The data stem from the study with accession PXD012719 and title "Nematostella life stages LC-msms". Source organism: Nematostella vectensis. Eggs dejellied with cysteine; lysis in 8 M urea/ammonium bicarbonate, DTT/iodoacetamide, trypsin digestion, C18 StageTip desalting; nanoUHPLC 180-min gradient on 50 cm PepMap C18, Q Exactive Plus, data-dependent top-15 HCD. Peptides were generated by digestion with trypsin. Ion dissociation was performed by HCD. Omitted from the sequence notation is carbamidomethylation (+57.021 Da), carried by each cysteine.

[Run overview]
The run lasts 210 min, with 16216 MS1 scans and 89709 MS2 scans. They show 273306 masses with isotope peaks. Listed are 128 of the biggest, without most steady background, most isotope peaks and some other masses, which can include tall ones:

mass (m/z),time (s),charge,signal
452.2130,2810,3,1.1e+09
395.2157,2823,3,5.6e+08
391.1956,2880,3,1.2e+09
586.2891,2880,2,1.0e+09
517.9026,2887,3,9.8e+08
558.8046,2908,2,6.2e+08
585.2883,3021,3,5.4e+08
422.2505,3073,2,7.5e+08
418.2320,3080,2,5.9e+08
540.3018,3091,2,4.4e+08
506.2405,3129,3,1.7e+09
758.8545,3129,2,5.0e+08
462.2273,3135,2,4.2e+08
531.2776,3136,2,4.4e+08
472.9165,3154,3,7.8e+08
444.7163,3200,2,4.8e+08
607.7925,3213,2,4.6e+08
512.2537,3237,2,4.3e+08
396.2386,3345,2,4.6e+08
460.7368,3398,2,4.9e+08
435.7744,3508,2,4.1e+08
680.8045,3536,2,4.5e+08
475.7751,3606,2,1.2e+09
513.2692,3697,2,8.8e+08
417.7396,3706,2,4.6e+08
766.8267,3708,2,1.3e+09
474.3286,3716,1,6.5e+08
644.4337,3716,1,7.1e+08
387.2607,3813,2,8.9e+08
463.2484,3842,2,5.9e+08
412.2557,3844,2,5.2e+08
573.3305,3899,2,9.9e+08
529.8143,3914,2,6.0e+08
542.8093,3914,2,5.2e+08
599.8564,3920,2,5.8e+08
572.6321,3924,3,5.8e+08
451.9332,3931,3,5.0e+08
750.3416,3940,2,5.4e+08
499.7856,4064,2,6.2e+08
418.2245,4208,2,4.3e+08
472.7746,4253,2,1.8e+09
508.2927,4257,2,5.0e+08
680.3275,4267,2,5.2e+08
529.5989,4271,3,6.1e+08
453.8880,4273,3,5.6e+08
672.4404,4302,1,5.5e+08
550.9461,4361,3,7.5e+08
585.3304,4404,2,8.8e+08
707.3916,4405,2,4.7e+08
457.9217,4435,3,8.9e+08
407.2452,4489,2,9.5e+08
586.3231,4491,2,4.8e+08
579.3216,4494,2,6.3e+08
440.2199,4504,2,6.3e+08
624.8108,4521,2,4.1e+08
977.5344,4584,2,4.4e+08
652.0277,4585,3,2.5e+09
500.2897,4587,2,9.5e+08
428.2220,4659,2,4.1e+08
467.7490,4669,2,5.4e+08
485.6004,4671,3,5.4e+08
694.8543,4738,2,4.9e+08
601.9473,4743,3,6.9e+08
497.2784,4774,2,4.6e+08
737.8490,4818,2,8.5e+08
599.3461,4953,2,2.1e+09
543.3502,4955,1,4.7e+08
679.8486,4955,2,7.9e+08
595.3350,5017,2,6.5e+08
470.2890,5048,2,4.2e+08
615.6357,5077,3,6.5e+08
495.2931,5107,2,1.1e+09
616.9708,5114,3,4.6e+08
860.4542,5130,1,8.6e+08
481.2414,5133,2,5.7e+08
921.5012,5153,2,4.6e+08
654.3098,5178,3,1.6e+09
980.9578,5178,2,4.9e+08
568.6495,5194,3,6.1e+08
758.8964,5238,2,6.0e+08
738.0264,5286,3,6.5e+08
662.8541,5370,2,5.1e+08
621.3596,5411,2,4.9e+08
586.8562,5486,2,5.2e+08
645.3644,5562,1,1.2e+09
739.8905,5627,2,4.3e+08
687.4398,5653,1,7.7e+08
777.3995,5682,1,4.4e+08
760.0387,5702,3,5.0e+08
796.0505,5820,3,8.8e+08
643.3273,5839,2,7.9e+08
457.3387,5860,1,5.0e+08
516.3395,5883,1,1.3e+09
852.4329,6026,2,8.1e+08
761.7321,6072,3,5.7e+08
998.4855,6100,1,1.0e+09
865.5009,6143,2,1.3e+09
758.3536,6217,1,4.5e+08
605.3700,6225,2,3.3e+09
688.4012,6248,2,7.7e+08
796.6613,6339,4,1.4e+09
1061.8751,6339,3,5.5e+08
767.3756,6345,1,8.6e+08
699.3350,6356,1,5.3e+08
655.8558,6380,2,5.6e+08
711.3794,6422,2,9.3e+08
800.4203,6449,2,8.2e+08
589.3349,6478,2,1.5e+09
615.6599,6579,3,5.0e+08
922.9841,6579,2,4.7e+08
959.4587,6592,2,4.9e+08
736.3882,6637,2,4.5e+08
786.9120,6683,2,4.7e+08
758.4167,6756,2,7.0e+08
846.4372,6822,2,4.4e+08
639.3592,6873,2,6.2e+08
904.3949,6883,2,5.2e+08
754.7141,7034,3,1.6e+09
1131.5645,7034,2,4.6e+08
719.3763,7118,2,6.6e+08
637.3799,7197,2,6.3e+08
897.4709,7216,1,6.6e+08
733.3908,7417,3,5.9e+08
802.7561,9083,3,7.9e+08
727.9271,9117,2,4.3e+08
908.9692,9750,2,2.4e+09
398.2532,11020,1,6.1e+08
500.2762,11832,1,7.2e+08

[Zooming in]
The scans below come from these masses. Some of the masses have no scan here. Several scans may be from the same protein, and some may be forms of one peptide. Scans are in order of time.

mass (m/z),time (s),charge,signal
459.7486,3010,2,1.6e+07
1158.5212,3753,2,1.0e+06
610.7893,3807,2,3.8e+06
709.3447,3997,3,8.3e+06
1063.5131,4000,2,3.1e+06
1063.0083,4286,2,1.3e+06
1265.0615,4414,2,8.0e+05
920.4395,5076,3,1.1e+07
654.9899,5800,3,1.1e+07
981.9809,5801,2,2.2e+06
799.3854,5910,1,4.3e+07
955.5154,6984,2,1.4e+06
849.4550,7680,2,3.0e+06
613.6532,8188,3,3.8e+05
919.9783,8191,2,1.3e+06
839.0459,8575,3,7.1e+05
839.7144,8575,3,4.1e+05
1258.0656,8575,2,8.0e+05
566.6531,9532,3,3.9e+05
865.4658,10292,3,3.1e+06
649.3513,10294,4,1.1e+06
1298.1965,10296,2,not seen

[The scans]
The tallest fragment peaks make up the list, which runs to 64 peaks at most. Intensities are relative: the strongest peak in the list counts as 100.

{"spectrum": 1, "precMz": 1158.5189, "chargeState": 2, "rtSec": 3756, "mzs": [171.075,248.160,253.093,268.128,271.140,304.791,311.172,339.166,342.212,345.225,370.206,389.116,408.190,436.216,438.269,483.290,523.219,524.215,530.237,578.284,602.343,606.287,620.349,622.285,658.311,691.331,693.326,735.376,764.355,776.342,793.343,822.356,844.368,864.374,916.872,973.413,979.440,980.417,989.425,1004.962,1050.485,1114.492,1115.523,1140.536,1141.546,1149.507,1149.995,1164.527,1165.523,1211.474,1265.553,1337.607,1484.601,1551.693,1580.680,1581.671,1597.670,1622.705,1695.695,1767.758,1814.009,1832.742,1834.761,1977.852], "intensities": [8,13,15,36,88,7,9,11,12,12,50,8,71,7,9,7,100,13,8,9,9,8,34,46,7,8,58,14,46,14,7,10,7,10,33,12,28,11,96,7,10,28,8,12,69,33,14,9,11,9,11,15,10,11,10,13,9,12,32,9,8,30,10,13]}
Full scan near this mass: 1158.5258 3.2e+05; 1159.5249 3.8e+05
Best hit: AAQVLHDEDANCNLAAVDCTK isolated at M+1
Estimated confidence: 99%
Ions assigned: y4 at 523.219; b3 at 271.140; y3 at 408.190; y6 at 693.326; b4 at 370.206; y7 at 764.355; y5 at 622.285; b6 at 620.349; precursor-NH3++ at 1149.507; y16++ at 916.872; y15 at 1695.695; y16 at 1832.742; b9 at 979.440; internal-HD at 253.093; b14++ at 776.342; b7 at 735.376; y2 at 248.160; y14 M+1 at 1581.671; y17++ at 973.413; a4 at 342.212; b15 at 1622.705; b14 at 1551.693; y11 at 1265.553; b11 M+1 at 1165.523; b10 at 1050.485; y14 at 1580.680; b6-H2O at 602.343; b11 at 1164.527; b5 at 483.290

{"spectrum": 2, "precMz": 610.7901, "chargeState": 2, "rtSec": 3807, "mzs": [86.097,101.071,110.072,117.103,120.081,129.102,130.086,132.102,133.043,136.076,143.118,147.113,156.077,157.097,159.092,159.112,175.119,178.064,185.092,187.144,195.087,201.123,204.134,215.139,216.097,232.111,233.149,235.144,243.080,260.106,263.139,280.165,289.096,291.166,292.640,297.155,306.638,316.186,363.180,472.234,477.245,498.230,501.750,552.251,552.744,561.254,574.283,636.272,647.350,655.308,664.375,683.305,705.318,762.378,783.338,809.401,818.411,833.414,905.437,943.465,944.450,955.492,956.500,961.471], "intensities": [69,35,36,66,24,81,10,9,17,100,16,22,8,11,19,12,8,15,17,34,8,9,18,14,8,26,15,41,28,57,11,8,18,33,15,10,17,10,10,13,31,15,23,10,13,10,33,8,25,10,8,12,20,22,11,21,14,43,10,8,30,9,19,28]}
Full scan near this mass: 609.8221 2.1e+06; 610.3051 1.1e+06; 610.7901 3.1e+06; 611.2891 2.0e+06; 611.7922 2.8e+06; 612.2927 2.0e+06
Best hit: VCQADGLWSGK
Estimated confidence: 99%
Ions assigned: y1-H2O at 129.102; imm(L/I) at 86.097; b2 at 260.106; y8 at 833.414; imm(Q) at 101.071; y3 at 291.166; y4 at 477.245; y9-NH3 at 944.450; y9 at 961.471; a2 at 232.111; y6 at 647.350; y7 at 762.378; y1 at 147.113; imm(W) at 159.092; y2 at 204.134; imm(C(cam)) at 133.043; y9-H2O++ at 472.234; y10-NH3++ at 552.744; y10-H2O++ at 552.251; y1-NH3 at 130.086; y10++ at 561.254; y9-H2O at 943.465

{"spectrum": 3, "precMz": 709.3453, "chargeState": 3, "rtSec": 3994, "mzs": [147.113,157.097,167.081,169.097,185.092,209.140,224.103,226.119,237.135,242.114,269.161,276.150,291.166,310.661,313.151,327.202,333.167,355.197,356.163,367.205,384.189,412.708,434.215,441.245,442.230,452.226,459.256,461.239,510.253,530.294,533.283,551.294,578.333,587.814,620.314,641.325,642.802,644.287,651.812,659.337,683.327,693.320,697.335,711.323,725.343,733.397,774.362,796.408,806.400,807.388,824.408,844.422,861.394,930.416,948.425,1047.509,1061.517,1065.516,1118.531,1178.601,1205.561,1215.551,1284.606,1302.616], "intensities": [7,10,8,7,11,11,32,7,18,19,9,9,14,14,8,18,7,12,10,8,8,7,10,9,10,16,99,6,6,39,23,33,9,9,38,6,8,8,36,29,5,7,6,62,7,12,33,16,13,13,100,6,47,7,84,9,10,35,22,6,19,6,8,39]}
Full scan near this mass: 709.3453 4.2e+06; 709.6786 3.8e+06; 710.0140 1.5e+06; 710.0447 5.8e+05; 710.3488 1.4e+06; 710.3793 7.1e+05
Best hit: HVNTVCLPSGLSSDEAPAGSK
Estimated confidence: 99%
Ions assigned: b7 at 824.408; y5 at 459.256; y10 at 948.425; b6 at 711.323; y9 at 861.394; y14 at 1302.616; y6 at 530.294; y14++ at 651.812; b10 at 1065.516; b5 at 551.294; y8 at 774.362; internal-PSG-H2O at 224.103; y7 at 659.337; b5-H2O at 533.283; y12 at 1118.531; internal-PSG at 242.114; y13 at 1205.561; b2 at 237.135; b4 at 452.226; a7 at 796.408; y3 at 291.166; b7-NH3 at 807.388; b7-H2O at 806.400; internal-LPSG at 355.197; a2 at 209.140; internal-PS at 185.092; y11 at 1061.517; b6++ at 356.163; y5-NH3 at 442.230; internal-PS-CO at 157.097; b4-H2O at 434.215; y5-H2O at 441.245; b10-H2O at 1047.509; b5++ at 276.150; y14-H2O at 1284.606; internal-PS-H2O at 167.081; y14-H2O++ at 642.802; internal-PAGS at 313.151; b6-H2O at 693.320; y1 at 147.113; b7++ at 412.708; internal-AP at 169.097; b14-H2O++ at 725.343; internal-PAG at 226.119; y10-H2O at 930.416; b3-H2O at 333.167; b11 at 1178.601; y7-H2O at 641.325; b8++ at 461.239; a6 at 683.327

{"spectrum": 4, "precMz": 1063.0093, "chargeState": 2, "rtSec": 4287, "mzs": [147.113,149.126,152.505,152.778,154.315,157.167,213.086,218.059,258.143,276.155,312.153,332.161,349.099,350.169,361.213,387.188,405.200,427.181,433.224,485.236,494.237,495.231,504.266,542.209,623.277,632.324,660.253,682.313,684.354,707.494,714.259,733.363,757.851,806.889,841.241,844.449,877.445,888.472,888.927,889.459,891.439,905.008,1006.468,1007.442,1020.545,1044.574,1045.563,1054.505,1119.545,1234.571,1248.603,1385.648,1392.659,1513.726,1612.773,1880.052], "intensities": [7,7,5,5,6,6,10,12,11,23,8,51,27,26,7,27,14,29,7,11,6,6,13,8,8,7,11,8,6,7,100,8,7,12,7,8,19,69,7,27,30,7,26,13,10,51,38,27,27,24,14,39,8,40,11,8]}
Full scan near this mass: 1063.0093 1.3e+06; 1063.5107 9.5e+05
Best hit: YSVYVGAHELDGTTQVEEK
Estimated confidence: 99%
Ions assigned: b3-H2O at 332.161; y14 at 1513.726; y12 at 1385.648; y8 at 891.439; y3-H2O at 387.188; b10 at 1119.545; precursor-NH3++ at 1054.505; b9 at 1006.468; b3 at 350.169; b11 at 1234.571; y2 at 276.155; y11 at 1248.603; y3 at 405.200; y4 at 504.266; y15++ at 806.889; y2-H2O at 258.143; y15 at 1612.773; y6 at 733.363; b13 at 1392.659; y1 at 147.113; y5 at 632.324; b4-H2O at 495.231

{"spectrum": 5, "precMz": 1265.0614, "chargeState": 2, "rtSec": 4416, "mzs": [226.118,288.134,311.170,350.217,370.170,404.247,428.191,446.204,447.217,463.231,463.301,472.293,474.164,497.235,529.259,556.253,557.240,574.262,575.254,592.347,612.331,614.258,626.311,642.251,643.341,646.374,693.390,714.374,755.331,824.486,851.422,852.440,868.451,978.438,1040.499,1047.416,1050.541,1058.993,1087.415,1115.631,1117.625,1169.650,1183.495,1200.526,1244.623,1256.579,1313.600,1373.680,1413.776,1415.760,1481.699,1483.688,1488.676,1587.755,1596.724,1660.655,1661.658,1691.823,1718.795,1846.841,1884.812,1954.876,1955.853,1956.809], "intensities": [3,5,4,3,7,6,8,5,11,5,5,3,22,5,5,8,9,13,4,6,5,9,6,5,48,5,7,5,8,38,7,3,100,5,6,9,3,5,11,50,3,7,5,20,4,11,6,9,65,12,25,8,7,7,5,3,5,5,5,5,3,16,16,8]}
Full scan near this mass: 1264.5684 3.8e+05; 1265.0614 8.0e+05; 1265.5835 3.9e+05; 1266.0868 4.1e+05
Best hit: WTGTQPTCDPAICGDPGAPVNGEK isolated at M+1
Estimated confidence: 99%
Ions assigned: y9 at 868.451; y6 at 643.341; y15 at 1481.699; internal-PTCD at 474.164; y12 at 1200.526; y19 at 1954.876; b5 at 574.262; y4 at 447.217; b9 at 1047.416; b5-NH3 at 557.240; internal-PAICGD at 614.258; b5-H2O at 556.253; b7-NH3 at 755.331; b4-H2O at 428.191; y9-NH3 at 851.422; y11 at 1040.499; y13 at 1313.600; y6-NH3 at 626.311; y5-NH3 at 529.259; y16 at 1596.724; b2 at 288.134; b4 at 446.204; y7 at 714.374; y12-NH3 at 1183.495; b15 M+1 at 1661.658; internal-PTCDPA at 642.251; internal-PVNGE at 497.235; internal-PVN at 311.170; internal-QP at 226.118; b15 at 1660.655

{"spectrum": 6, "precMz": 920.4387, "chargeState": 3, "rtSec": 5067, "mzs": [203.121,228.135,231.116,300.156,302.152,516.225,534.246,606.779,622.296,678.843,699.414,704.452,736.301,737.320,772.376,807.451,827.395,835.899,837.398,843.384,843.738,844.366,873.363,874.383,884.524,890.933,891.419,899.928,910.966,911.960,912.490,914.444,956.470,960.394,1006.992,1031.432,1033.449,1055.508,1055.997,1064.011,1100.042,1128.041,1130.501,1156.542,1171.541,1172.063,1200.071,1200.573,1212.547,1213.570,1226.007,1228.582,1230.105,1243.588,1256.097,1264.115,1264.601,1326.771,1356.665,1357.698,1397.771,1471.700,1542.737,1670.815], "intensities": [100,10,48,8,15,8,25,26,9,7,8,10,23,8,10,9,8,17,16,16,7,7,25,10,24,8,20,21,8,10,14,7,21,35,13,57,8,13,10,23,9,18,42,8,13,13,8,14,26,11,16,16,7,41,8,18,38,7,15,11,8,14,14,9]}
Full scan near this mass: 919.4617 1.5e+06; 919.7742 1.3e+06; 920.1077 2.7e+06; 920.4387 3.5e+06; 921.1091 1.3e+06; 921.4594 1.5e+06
Best hit: MVAGGSGANTLQQADLLVASHSDCQAR isolated at M+2
Estimated confidence: 99%
Ions assigned: a2 at 203.121; y9 at 1031.432; b2 at 231.116; y10 at 1130.501; y11 at 1243.588; y8 at 960.394; y7 at 873.363; y4 at 534.246; y6 at 736.301; y19++ at 1064.011; y16++ at 899.928; y17++ at 956.470; y16-NH3++ at 891.419; y25++ at 1264.115; y21++ at 1128.041; y15++ at 835.899; y24++ at 1228.582; b3 at 302.152; y12 at 1356.665; y23++ M+1 at 1200.573; y14 at 1542.737; y13 at 1471.700; y18++ at 1006.992; y19-NH3++ at 1055.508; internal-VAG at 228.135; y11++ at 622.296; y9++ at 516.225; internal-ADL at 300.156; y16-H2O++ at 890.933; y23++ at 1200.071; y15-NH3++ at 827.395; y12++ at 678.843

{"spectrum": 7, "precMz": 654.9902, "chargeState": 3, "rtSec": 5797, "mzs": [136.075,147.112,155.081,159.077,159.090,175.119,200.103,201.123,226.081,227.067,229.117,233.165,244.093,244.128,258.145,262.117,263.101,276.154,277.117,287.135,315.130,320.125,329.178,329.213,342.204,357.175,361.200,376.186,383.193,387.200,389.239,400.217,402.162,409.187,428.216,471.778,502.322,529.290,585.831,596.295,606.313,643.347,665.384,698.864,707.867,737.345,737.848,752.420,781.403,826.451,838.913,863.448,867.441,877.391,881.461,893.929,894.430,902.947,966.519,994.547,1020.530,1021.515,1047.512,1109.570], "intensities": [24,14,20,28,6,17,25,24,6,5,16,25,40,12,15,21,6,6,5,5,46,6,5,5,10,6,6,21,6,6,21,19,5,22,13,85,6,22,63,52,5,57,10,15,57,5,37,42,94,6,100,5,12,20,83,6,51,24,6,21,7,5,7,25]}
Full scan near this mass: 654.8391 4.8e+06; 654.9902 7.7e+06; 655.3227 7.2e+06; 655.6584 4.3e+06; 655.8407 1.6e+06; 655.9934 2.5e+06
Best hit: SAQDFEDLDVGEVLNRR
Estimated confidence: 99%
Ions assigned: y14++ at 838.913; y13++ at 781.403; y8++ at 471.778; y10++ at 585.831; y12++ at 707.867; y11++ at 643.347; y15-NH3++ at 894.430; internal-AQD at 315.130; internal-QD at 244.093; b2 at 159.077; internal-AQ at 200.103; internal-DL-CO at 201.123; y15++ at 902.947; y9++ at 529.290; y1 at 175.119; internal-DL at 229.117; y12-H2O++ at 698.864; internal-EVL at 342.204; y7-NH3 at 826.451; internal-DF at 263.101; b3 at 287.135; b4 at 402.162; y5++ at 329.213; internal-FE at 277.117

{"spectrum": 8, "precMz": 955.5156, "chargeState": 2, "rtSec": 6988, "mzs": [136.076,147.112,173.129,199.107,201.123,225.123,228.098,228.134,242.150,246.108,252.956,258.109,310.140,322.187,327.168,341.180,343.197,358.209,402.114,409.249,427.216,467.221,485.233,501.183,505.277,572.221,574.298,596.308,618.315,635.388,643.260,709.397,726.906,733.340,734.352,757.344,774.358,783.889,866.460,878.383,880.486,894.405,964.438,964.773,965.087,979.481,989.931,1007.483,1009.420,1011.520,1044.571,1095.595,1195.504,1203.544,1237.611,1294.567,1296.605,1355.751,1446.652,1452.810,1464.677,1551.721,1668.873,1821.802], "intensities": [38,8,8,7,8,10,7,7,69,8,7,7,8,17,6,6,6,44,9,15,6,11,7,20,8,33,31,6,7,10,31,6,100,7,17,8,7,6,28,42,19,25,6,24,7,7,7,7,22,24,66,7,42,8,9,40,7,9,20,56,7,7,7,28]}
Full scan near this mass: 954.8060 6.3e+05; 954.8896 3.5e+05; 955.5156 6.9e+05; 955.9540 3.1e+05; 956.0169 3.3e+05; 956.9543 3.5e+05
Best hit: IQTDPPTIPISELFPNK
Estimated confidence: 99%
Ions assigned: y13++ at 726.906; b2 at 242.150; y9 at 1044.571; y13 at 1452.810; y3 at 358.209; b8 at 866.460; b2-NH3 at 225.123; y12 at 1355.751; y4 at 505.277; y1 at 147.112; internal-DPP at 310.140; y15 at 1668.873; b3 at 343.197; y3-NH3 at 341.180; internal-PISE at 427.216

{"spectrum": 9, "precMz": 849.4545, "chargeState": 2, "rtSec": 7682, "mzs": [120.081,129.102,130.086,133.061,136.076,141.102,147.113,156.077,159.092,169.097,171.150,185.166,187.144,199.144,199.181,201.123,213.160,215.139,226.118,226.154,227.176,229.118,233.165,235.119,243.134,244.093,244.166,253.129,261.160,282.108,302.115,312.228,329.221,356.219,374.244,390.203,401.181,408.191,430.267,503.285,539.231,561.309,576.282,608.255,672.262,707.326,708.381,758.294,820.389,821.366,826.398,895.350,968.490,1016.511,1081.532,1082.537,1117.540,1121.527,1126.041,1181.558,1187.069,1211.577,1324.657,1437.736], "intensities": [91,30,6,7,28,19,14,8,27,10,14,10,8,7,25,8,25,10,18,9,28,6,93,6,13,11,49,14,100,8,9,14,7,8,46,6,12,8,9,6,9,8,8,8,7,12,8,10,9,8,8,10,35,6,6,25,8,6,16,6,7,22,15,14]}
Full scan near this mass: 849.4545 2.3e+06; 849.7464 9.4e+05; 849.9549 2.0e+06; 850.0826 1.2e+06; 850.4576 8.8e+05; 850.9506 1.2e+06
Best hit: FILLENPYFMSVPK
Estimated confidence: 99%
Ions assigned: b2 at 261.160; a2 at 233.165; imm(F) at 120.081; y2 at 244.166; b3 at 374.244; y8 at 968.490; y1-H2O at 129.102; imm(Y) at 136.076; internal-IL at 227.176; internal-IL-CO at 199.181; y9 at 1082.537; y10 at 1211.577; y11 at 1324.657; y12 at 1437.736; y1 at 147.113; internal-LE at 243.134; internal-EN at 244.093; internal-LE-CO at 215.139; internal-PYFM at 539.231; y4 at 430.267; y2-H2O at 226.154; internal-PYF at 408.191; y5 at 561.309; y6 at 708.381; internal-LLE at 356.219; y1-NH3 at 130.086

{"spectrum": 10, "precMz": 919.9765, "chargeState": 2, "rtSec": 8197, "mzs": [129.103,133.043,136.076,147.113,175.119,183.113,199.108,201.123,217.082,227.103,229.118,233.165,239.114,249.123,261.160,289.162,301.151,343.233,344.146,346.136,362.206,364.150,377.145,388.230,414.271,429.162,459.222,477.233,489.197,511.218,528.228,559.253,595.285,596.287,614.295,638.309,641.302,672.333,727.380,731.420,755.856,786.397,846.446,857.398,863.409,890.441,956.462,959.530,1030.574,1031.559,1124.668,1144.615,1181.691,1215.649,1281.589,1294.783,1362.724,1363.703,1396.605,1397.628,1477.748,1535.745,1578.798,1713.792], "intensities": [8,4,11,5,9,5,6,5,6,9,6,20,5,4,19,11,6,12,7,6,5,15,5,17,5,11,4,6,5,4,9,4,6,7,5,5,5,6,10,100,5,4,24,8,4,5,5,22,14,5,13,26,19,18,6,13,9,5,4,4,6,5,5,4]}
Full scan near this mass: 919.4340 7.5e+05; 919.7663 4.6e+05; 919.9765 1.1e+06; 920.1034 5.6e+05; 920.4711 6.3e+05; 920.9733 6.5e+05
Best hit: IFTDFANALDPFVVNR
Estimated confidence: 99%
Ions assigned: y6 at 731.420; y10 at 1144.615; y7 at 846.446; y8 at 959.530; a2 at 233.165; b2 at 261.160; y11 at 1215.649; y3 at 388.230; internal-FTD at 364.150; y9 at 1030.574; y2 at 289.162; y12 at 1362.724; y1 at 175.119; internal-LD at 229.118; internal-TD at 217.082; b4 at 477.233; y13 at 1477.748; y14 at 1578.798; b3 at 362.206; internal-LD-CO at 201.123; internal-FTDF at 511.218; b4-H2O at 459.222; internal-FT at 249.123

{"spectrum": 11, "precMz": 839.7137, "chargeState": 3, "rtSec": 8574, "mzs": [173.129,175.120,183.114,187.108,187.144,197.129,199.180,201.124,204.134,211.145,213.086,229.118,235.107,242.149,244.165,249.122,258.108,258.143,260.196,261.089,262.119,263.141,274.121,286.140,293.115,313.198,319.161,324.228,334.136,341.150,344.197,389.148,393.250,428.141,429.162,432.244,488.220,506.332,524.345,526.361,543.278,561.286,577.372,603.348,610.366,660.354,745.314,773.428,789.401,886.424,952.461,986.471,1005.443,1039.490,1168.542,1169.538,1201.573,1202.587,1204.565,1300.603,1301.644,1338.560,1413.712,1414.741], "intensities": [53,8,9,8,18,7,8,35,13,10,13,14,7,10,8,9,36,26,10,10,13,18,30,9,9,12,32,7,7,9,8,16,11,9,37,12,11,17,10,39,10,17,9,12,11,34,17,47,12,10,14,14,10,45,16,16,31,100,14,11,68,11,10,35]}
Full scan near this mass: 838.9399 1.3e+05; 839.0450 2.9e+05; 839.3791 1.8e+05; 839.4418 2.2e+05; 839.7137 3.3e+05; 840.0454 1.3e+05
Best hit: LCDVGEAIQETMESYEVELDGK isolated at M+2
Estimated confidence: 99%
Ions assigned: y9 at 1039.490; internal-GEA at 258.108; y6 at 660.354; y3 at 319.161; b2 at 274.121; y5 at 561.286; b7 at 745.314; y10 M+1 at 1169.538; b3 at 389.148; y10 at 1168.542; y8 at 952.461; y2 at 204.134; y4 at 432.244; y7 at 789.401; b4 at 488.220; y5-H2O at 543.278; y18-H2O++ at 1005.443; internal-VGE at 286.140; y2-NH3 at 187.108

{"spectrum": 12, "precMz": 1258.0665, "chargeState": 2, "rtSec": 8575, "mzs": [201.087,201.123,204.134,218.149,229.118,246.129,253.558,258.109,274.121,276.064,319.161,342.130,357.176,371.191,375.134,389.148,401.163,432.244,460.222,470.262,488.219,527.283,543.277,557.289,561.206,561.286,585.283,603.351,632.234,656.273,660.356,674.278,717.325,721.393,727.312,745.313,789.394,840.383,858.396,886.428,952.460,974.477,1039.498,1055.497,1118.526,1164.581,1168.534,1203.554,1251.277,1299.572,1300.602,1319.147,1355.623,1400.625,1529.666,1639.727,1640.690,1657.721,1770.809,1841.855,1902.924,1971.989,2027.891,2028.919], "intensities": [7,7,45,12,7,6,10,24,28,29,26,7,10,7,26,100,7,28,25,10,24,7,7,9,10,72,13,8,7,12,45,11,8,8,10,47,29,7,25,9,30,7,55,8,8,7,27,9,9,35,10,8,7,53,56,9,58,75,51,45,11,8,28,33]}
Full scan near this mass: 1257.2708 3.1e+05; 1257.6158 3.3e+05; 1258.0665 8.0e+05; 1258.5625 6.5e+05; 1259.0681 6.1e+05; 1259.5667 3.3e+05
Best hit: LCDVGEAIQETMESYEVELDGK
Estimated confidence: 99%
Ions assigned: b3 at 389.148; y14 at 1657.721; y5 at 561.286; y14-NH3 at 1640.690; y13 at 1529.666; y9 at 1039.498; y12 at 1400.625; y15 at 1770.809; b7 at 745.313; y16 at 1841.855; y2 at 204.134; y6 at 660.356; y11 at 1299.572; y8 at 952.460; internal-CD at 276.064; y7 at 789.394; y4 at 432.244; b2 at 274.121; y18 at 2027.891; y10 at 1168.534; y3 at 319.161; internal-CDV at 375.134; a4 at 460.222; b8 at 858.396; b4 at 488.219; internal-QE at 258.109; b6-H2O at 656.273; b6 at 674.278; b7-H2O at 727.312; internal-VGEA at 357.176; y14-H2O at 1639.727; a7 at 717.325; internal-DVGE at 401.163; y5-H2O at 543.277; internal-IQE at 371.191; b8-H2O at 840.383; internal-EV at 229.118; internal-EV-CO at 201.123; internal-EA at 201.087; a2 at 246.129

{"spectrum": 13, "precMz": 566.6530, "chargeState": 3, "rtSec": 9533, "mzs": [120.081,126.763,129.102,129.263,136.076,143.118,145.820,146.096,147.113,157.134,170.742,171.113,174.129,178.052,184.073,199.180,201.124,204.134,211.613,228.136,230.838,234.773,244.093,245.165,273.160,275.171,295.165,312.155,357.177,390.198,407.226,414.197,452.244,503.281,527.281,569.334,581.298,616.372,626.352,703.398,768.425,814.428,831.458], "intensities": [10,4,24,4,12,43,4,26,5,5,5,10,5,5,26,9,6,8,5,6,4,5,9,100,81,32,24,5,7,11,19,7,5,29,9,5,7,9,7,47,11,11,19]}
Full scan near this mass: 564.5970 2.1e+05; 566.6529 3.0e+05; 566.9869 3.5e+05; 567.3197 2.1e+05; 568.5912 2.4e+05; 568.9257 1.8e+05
Best hit: AVQDIVAAVQSILDAGK
Estimated confidence: 99%
Ions assigned: y7 at 703.398; a2 at 143.118; y3 at 275.171; y5 at 503.281; y1-H2O at 129.102; y8-H2O++ at 407.226; y8 at 831.458; b8 at 768.425; y8-NH3 at 814.428; y4 at 390.198; b2 at 171.113; internal-QD at 244.093; b5 at 527.281; y6 at 616.372; y2 at 204.134; b4 at 414.197; b6 at 626.352; internal-QDI at 357.177; internal-SI at 201.124; internal-VQ at 228.136; y1 at 147.113

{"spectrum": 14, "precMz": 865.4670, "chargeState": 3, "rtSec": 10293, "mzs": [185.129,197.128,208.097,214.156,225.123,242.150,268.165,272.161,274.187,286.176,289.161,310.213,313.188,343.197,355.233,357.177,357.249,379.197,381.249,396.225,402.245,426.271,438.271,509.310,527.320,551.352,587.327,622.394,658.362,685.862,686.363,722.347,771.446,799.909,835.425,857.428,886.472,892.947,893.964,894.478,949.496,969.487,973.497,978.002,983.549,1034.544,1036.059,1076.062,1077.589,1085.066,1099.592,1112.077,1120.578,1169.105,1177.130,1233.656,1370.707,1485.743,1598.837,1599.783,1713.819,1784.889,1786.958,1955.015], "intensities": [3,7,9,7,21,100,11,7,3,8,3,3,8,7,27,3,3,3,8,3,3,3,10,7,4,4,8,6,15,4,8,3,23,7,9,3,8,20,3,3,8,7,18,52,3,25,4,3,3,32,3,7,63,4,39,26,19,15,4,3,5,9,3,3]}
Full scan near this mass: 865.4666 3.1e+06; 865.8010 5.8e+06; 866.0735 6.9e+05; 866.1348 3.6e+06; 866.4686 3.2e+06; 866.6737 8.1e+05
Best hit: LQLATIGIADIDHLFSDLANALNR
Estimated confidence: 99%
Ions assigned: b2 at 242.150; y10 at 1120.578; y18++ at 978.002; y22++ at 1177.130; y20++ at 1085.066; b3 at 355.233; y11 at 1233.656; y19++ at 1034.544; y7 at 771.446; b2-NH3 at 225.123; y16++ at 892.947; y12 at 1370.707; y9 at 973.497; y6 at 658.362; y13 at 1485.743; internal-LAT-H2O at 268.165; y16 at 1784.889; y17++ at 949.496; y5 at 587.327; y8 at 886.472; internal-QLA at 313.188; internal-LAT at 286.176; y21-NH3++ at 1112.077; internal-TIG at 272.161; b5-H2O at 509.310; a2 at 214.156; y14++ at 799.909; y18-NH3++ at 969.487; internal-ATIG at 343.197; b6-H2O at 622.394; y12++ at 685.862; y14 at 1598.837; b5 at 527.320; internal-LA at 185.129; y2 at 289.161; y15++ at 857.428; y3 at 402.245; y18 at 1955.015; internal-GIAD at 357.177; b4 at 426.271; y20-H2O++ at 1076.062

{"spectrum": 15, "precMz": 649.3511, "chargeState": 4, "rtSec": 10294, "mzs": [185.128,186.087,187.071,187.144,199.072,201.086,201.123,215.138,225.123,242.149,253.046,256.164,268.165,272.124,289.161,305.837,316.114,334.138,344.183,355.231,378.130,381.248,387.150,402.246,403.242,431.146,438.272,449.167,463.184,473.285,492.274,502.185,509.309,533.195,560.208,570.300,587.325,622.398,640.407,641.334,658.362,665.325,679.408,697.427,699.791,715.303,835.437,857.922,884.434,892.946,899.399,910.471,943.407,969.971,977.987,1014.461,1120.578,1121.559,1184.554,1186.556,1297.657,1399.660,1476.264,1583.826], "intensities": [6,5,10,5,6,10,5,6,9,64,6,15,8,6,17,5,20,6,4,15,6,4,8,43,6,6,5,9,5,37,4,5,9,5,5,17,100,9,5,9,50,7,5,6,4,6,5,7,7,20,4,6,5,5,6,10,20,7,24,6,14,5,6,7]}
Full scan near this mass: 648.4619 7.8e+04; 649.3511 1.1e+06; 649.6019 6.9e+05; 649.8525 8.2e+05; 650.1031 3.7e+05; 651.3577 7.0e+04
The same neutral mass as scan 14, in a different charge state and at about the same time. The peaks in common include scan 14's b3, y2, y3, y5, y6, y10, y16++ and y18++.
Best hit: LQLATIGIADIDHLFSDLANALNR
Estimated confidence: 90%
Ions assigned: y5 at 587.325; b2 at 242.149; y6 at 658.362; y3 at 402.246; y4 at 473.285; y16++ at 892.946; y10 at 1120.578; y2 at 289.161; y5-NH3 at 570.300; b3 at 355.231; internal-AD at 187.071; y6-NH3 at 641.334; b2-NH3 at 225.123; b5-H2O at 509.309; b6-H2O at 622.398; y16-NH3++ at 884.434; internal-TI at 215.138; y18++ at 977.987; b7 at 697.427; internal-LA at 185.128; internal-AN at 186.087; internal-TI-CO at 187.144; b6 at 640.407; b7-H2O at 679.408

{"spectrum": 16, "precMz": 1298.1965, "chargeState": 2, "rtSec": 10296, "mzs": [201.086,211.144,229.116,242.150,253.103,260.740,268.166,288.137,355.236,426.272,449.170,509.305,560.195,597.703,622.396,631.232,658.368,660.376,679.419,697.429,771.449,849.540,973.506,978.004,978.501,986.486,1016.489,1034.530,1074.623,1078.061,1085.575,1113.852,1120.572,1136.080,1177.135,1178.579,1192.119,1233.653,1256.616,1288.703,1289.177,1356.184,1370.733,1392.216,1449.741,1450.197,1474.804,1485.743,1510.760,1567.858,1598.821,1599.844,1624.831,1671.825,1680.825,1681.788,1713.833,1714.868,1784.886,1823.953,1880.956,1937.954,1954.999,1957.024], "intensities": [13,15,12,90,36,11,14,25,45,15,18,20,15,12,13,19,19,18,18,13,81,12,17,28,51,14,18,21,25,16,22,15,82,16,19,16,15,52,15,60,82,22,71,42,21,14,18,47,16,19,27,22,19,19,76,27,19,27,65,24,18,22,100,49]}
Best hit: LQLATIGIADIDHLFSDLANALNR isolated at M+1
Estimated confidence: 99%
Ions assigned: y18 at 1954.999; b2 at 242.150; y10 at 1120.572; precursor-NH3++ at 1289.177; y7 at 771.449; y12 at 1370.733; y16 at 1784.886; precursor-H2O++ at 1288.703; y11 at 1233.653; y18++ M+1 at 978.501; y13 at 1485.743; b3 at 355.236; y18++ at 978.004; y14 at 1598.821; b17 at 1823.953; y18-NH3 at 1937.954; y19++ at 1034.530; b5-H2O at 509.305; y15 at 1713.833; y22++ at 1177.135; y6 at 658.368; b14 at 1474.804; b7-H2O at 679.419; y17-NH3 at 1880.956; y9 at 973.506; b4 at 426.272; b7 at 697.429; b6-H2O at 622.396; internal-DI at 229.116

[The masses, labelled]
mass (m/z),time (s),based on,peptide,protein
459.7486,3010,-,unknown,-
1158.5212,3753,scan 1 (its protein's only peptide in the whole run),AAQVLHDEDANCNLAAVDCTK isolated at M+1,Thioredoxin domain-containing protein (A7S4E7) (rests on one peptide)
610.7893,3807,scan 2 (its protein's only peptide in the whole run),VCQADGLWSGK,Sushi domain-containing protein (A7SNM5) (rests on one peptide)
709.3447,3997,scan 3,HVNTVCLPSGLSSDEAPAGSK,Peptidase S1 domain-containing protein (A7SS64)
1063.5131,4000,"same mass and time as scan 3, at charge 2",HVNTVCLPSGLSSDEAPAGSK,Peptidase S1 domain-containing protein (A7SS64)
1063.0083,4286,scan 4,YSVYVGAHELDGTTQVEEK,Peptidase S1 domain-containing protein (A7SS64)
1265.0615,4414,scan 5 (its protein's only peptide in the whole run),WTGTQPTCDPAICGDPGAPVNGEK isolated at M+1,Sushi domain-containing protein (A7SNM5) (rests on one peptide)
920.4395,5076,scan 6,MVAGGSGANTLQQADLLVASHSDCQAR isolated at M+2,Peptidase S1 domain-containing protein (A7SS64)
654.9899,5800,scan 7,SAQDFEDLDVGEVLNRR,Uncharacterized protein (A7RTJ6)
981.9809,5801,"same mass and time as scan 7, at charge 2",SAQDFEDLDVGEVLNRR,Uncharacterized protein (A7RTJ6)
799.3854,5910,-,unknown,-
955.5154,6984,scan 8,IQTDPPTIPISELFPNK,Methionine aminopeptidase 2 (A7RT23)
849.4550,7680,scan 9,FILLENPYFMSVPK,Uncharacterized protein (A7RVX8)
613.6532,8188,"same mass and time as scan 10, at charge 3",IFTDFANALDPFVVNR,Uncharacterized protein (A7RTJ6)
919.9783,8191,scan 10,IFTDFANALDPFVVNR,Uncharacterized protein (A7RTJ6)
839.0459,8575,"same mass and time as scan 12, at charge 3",LCDVGEAIQETMESYEVELDGK,Methionine aminopeptidase 2 (A7RT23)
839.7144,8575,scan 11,LCDVGEAIQETMESYEVELDGK isolated at M+2,Methionine aminopeptidase 2 (A7RT23)
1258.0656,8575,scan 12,LCDVGEAIQETMESYEVELDGK,Methionine aminopeptidase 2 (A7RT23)
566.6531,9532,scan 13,AVQDIVAAVQSILDAGK,Uncharacterized protein (A7RTJ6)
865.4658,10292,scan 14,LQLATIGIADIDHLFSDLANALNR,Uncharacterized protein (A7RTJ6)
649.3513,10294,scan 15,LQLATIGIADIDHLFSDLANALNR,Uncharacterized protein (A7RTJ6)
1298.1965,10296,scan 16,LQLATIGIADIDHLFSDLANALNR isolated at M+1,Uncharacterized protein (A7RTJ6)

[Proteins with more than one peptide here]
- Scans 2 and 5: 2 peptides of Sushi domain-containing protein (NEMVEDRAFT_v1g125072, A7SNM5). These scans cover residues 140-150 and 205-228 of its 272 residues.
- Scans 3, 4 and 6: 3 peptides of Peptidase S1 domain-containing protein (NEMVEDRAFT_v1g129447, A7SS64). These scans cover residues 59-77, 112-132 and 141-167 of its 253 residues.
- Scans 7, 10, 13, 14, 15 and 16: 4 peptides of Uncharacterized protein (NEMVEDRAFT_v1g240580, A7RTJ6). These scans cover residues 82-97, 160-176, 192-208 and 330-353 of its 592 residues.
- Scans 8, 11 and 12: 2 peptides of Methionine aminopeptidase 2 (NEMVEDRAFT_v1g181577, A7RT23). These scans cover residues 53-69 and 234-255 of its 415 residues.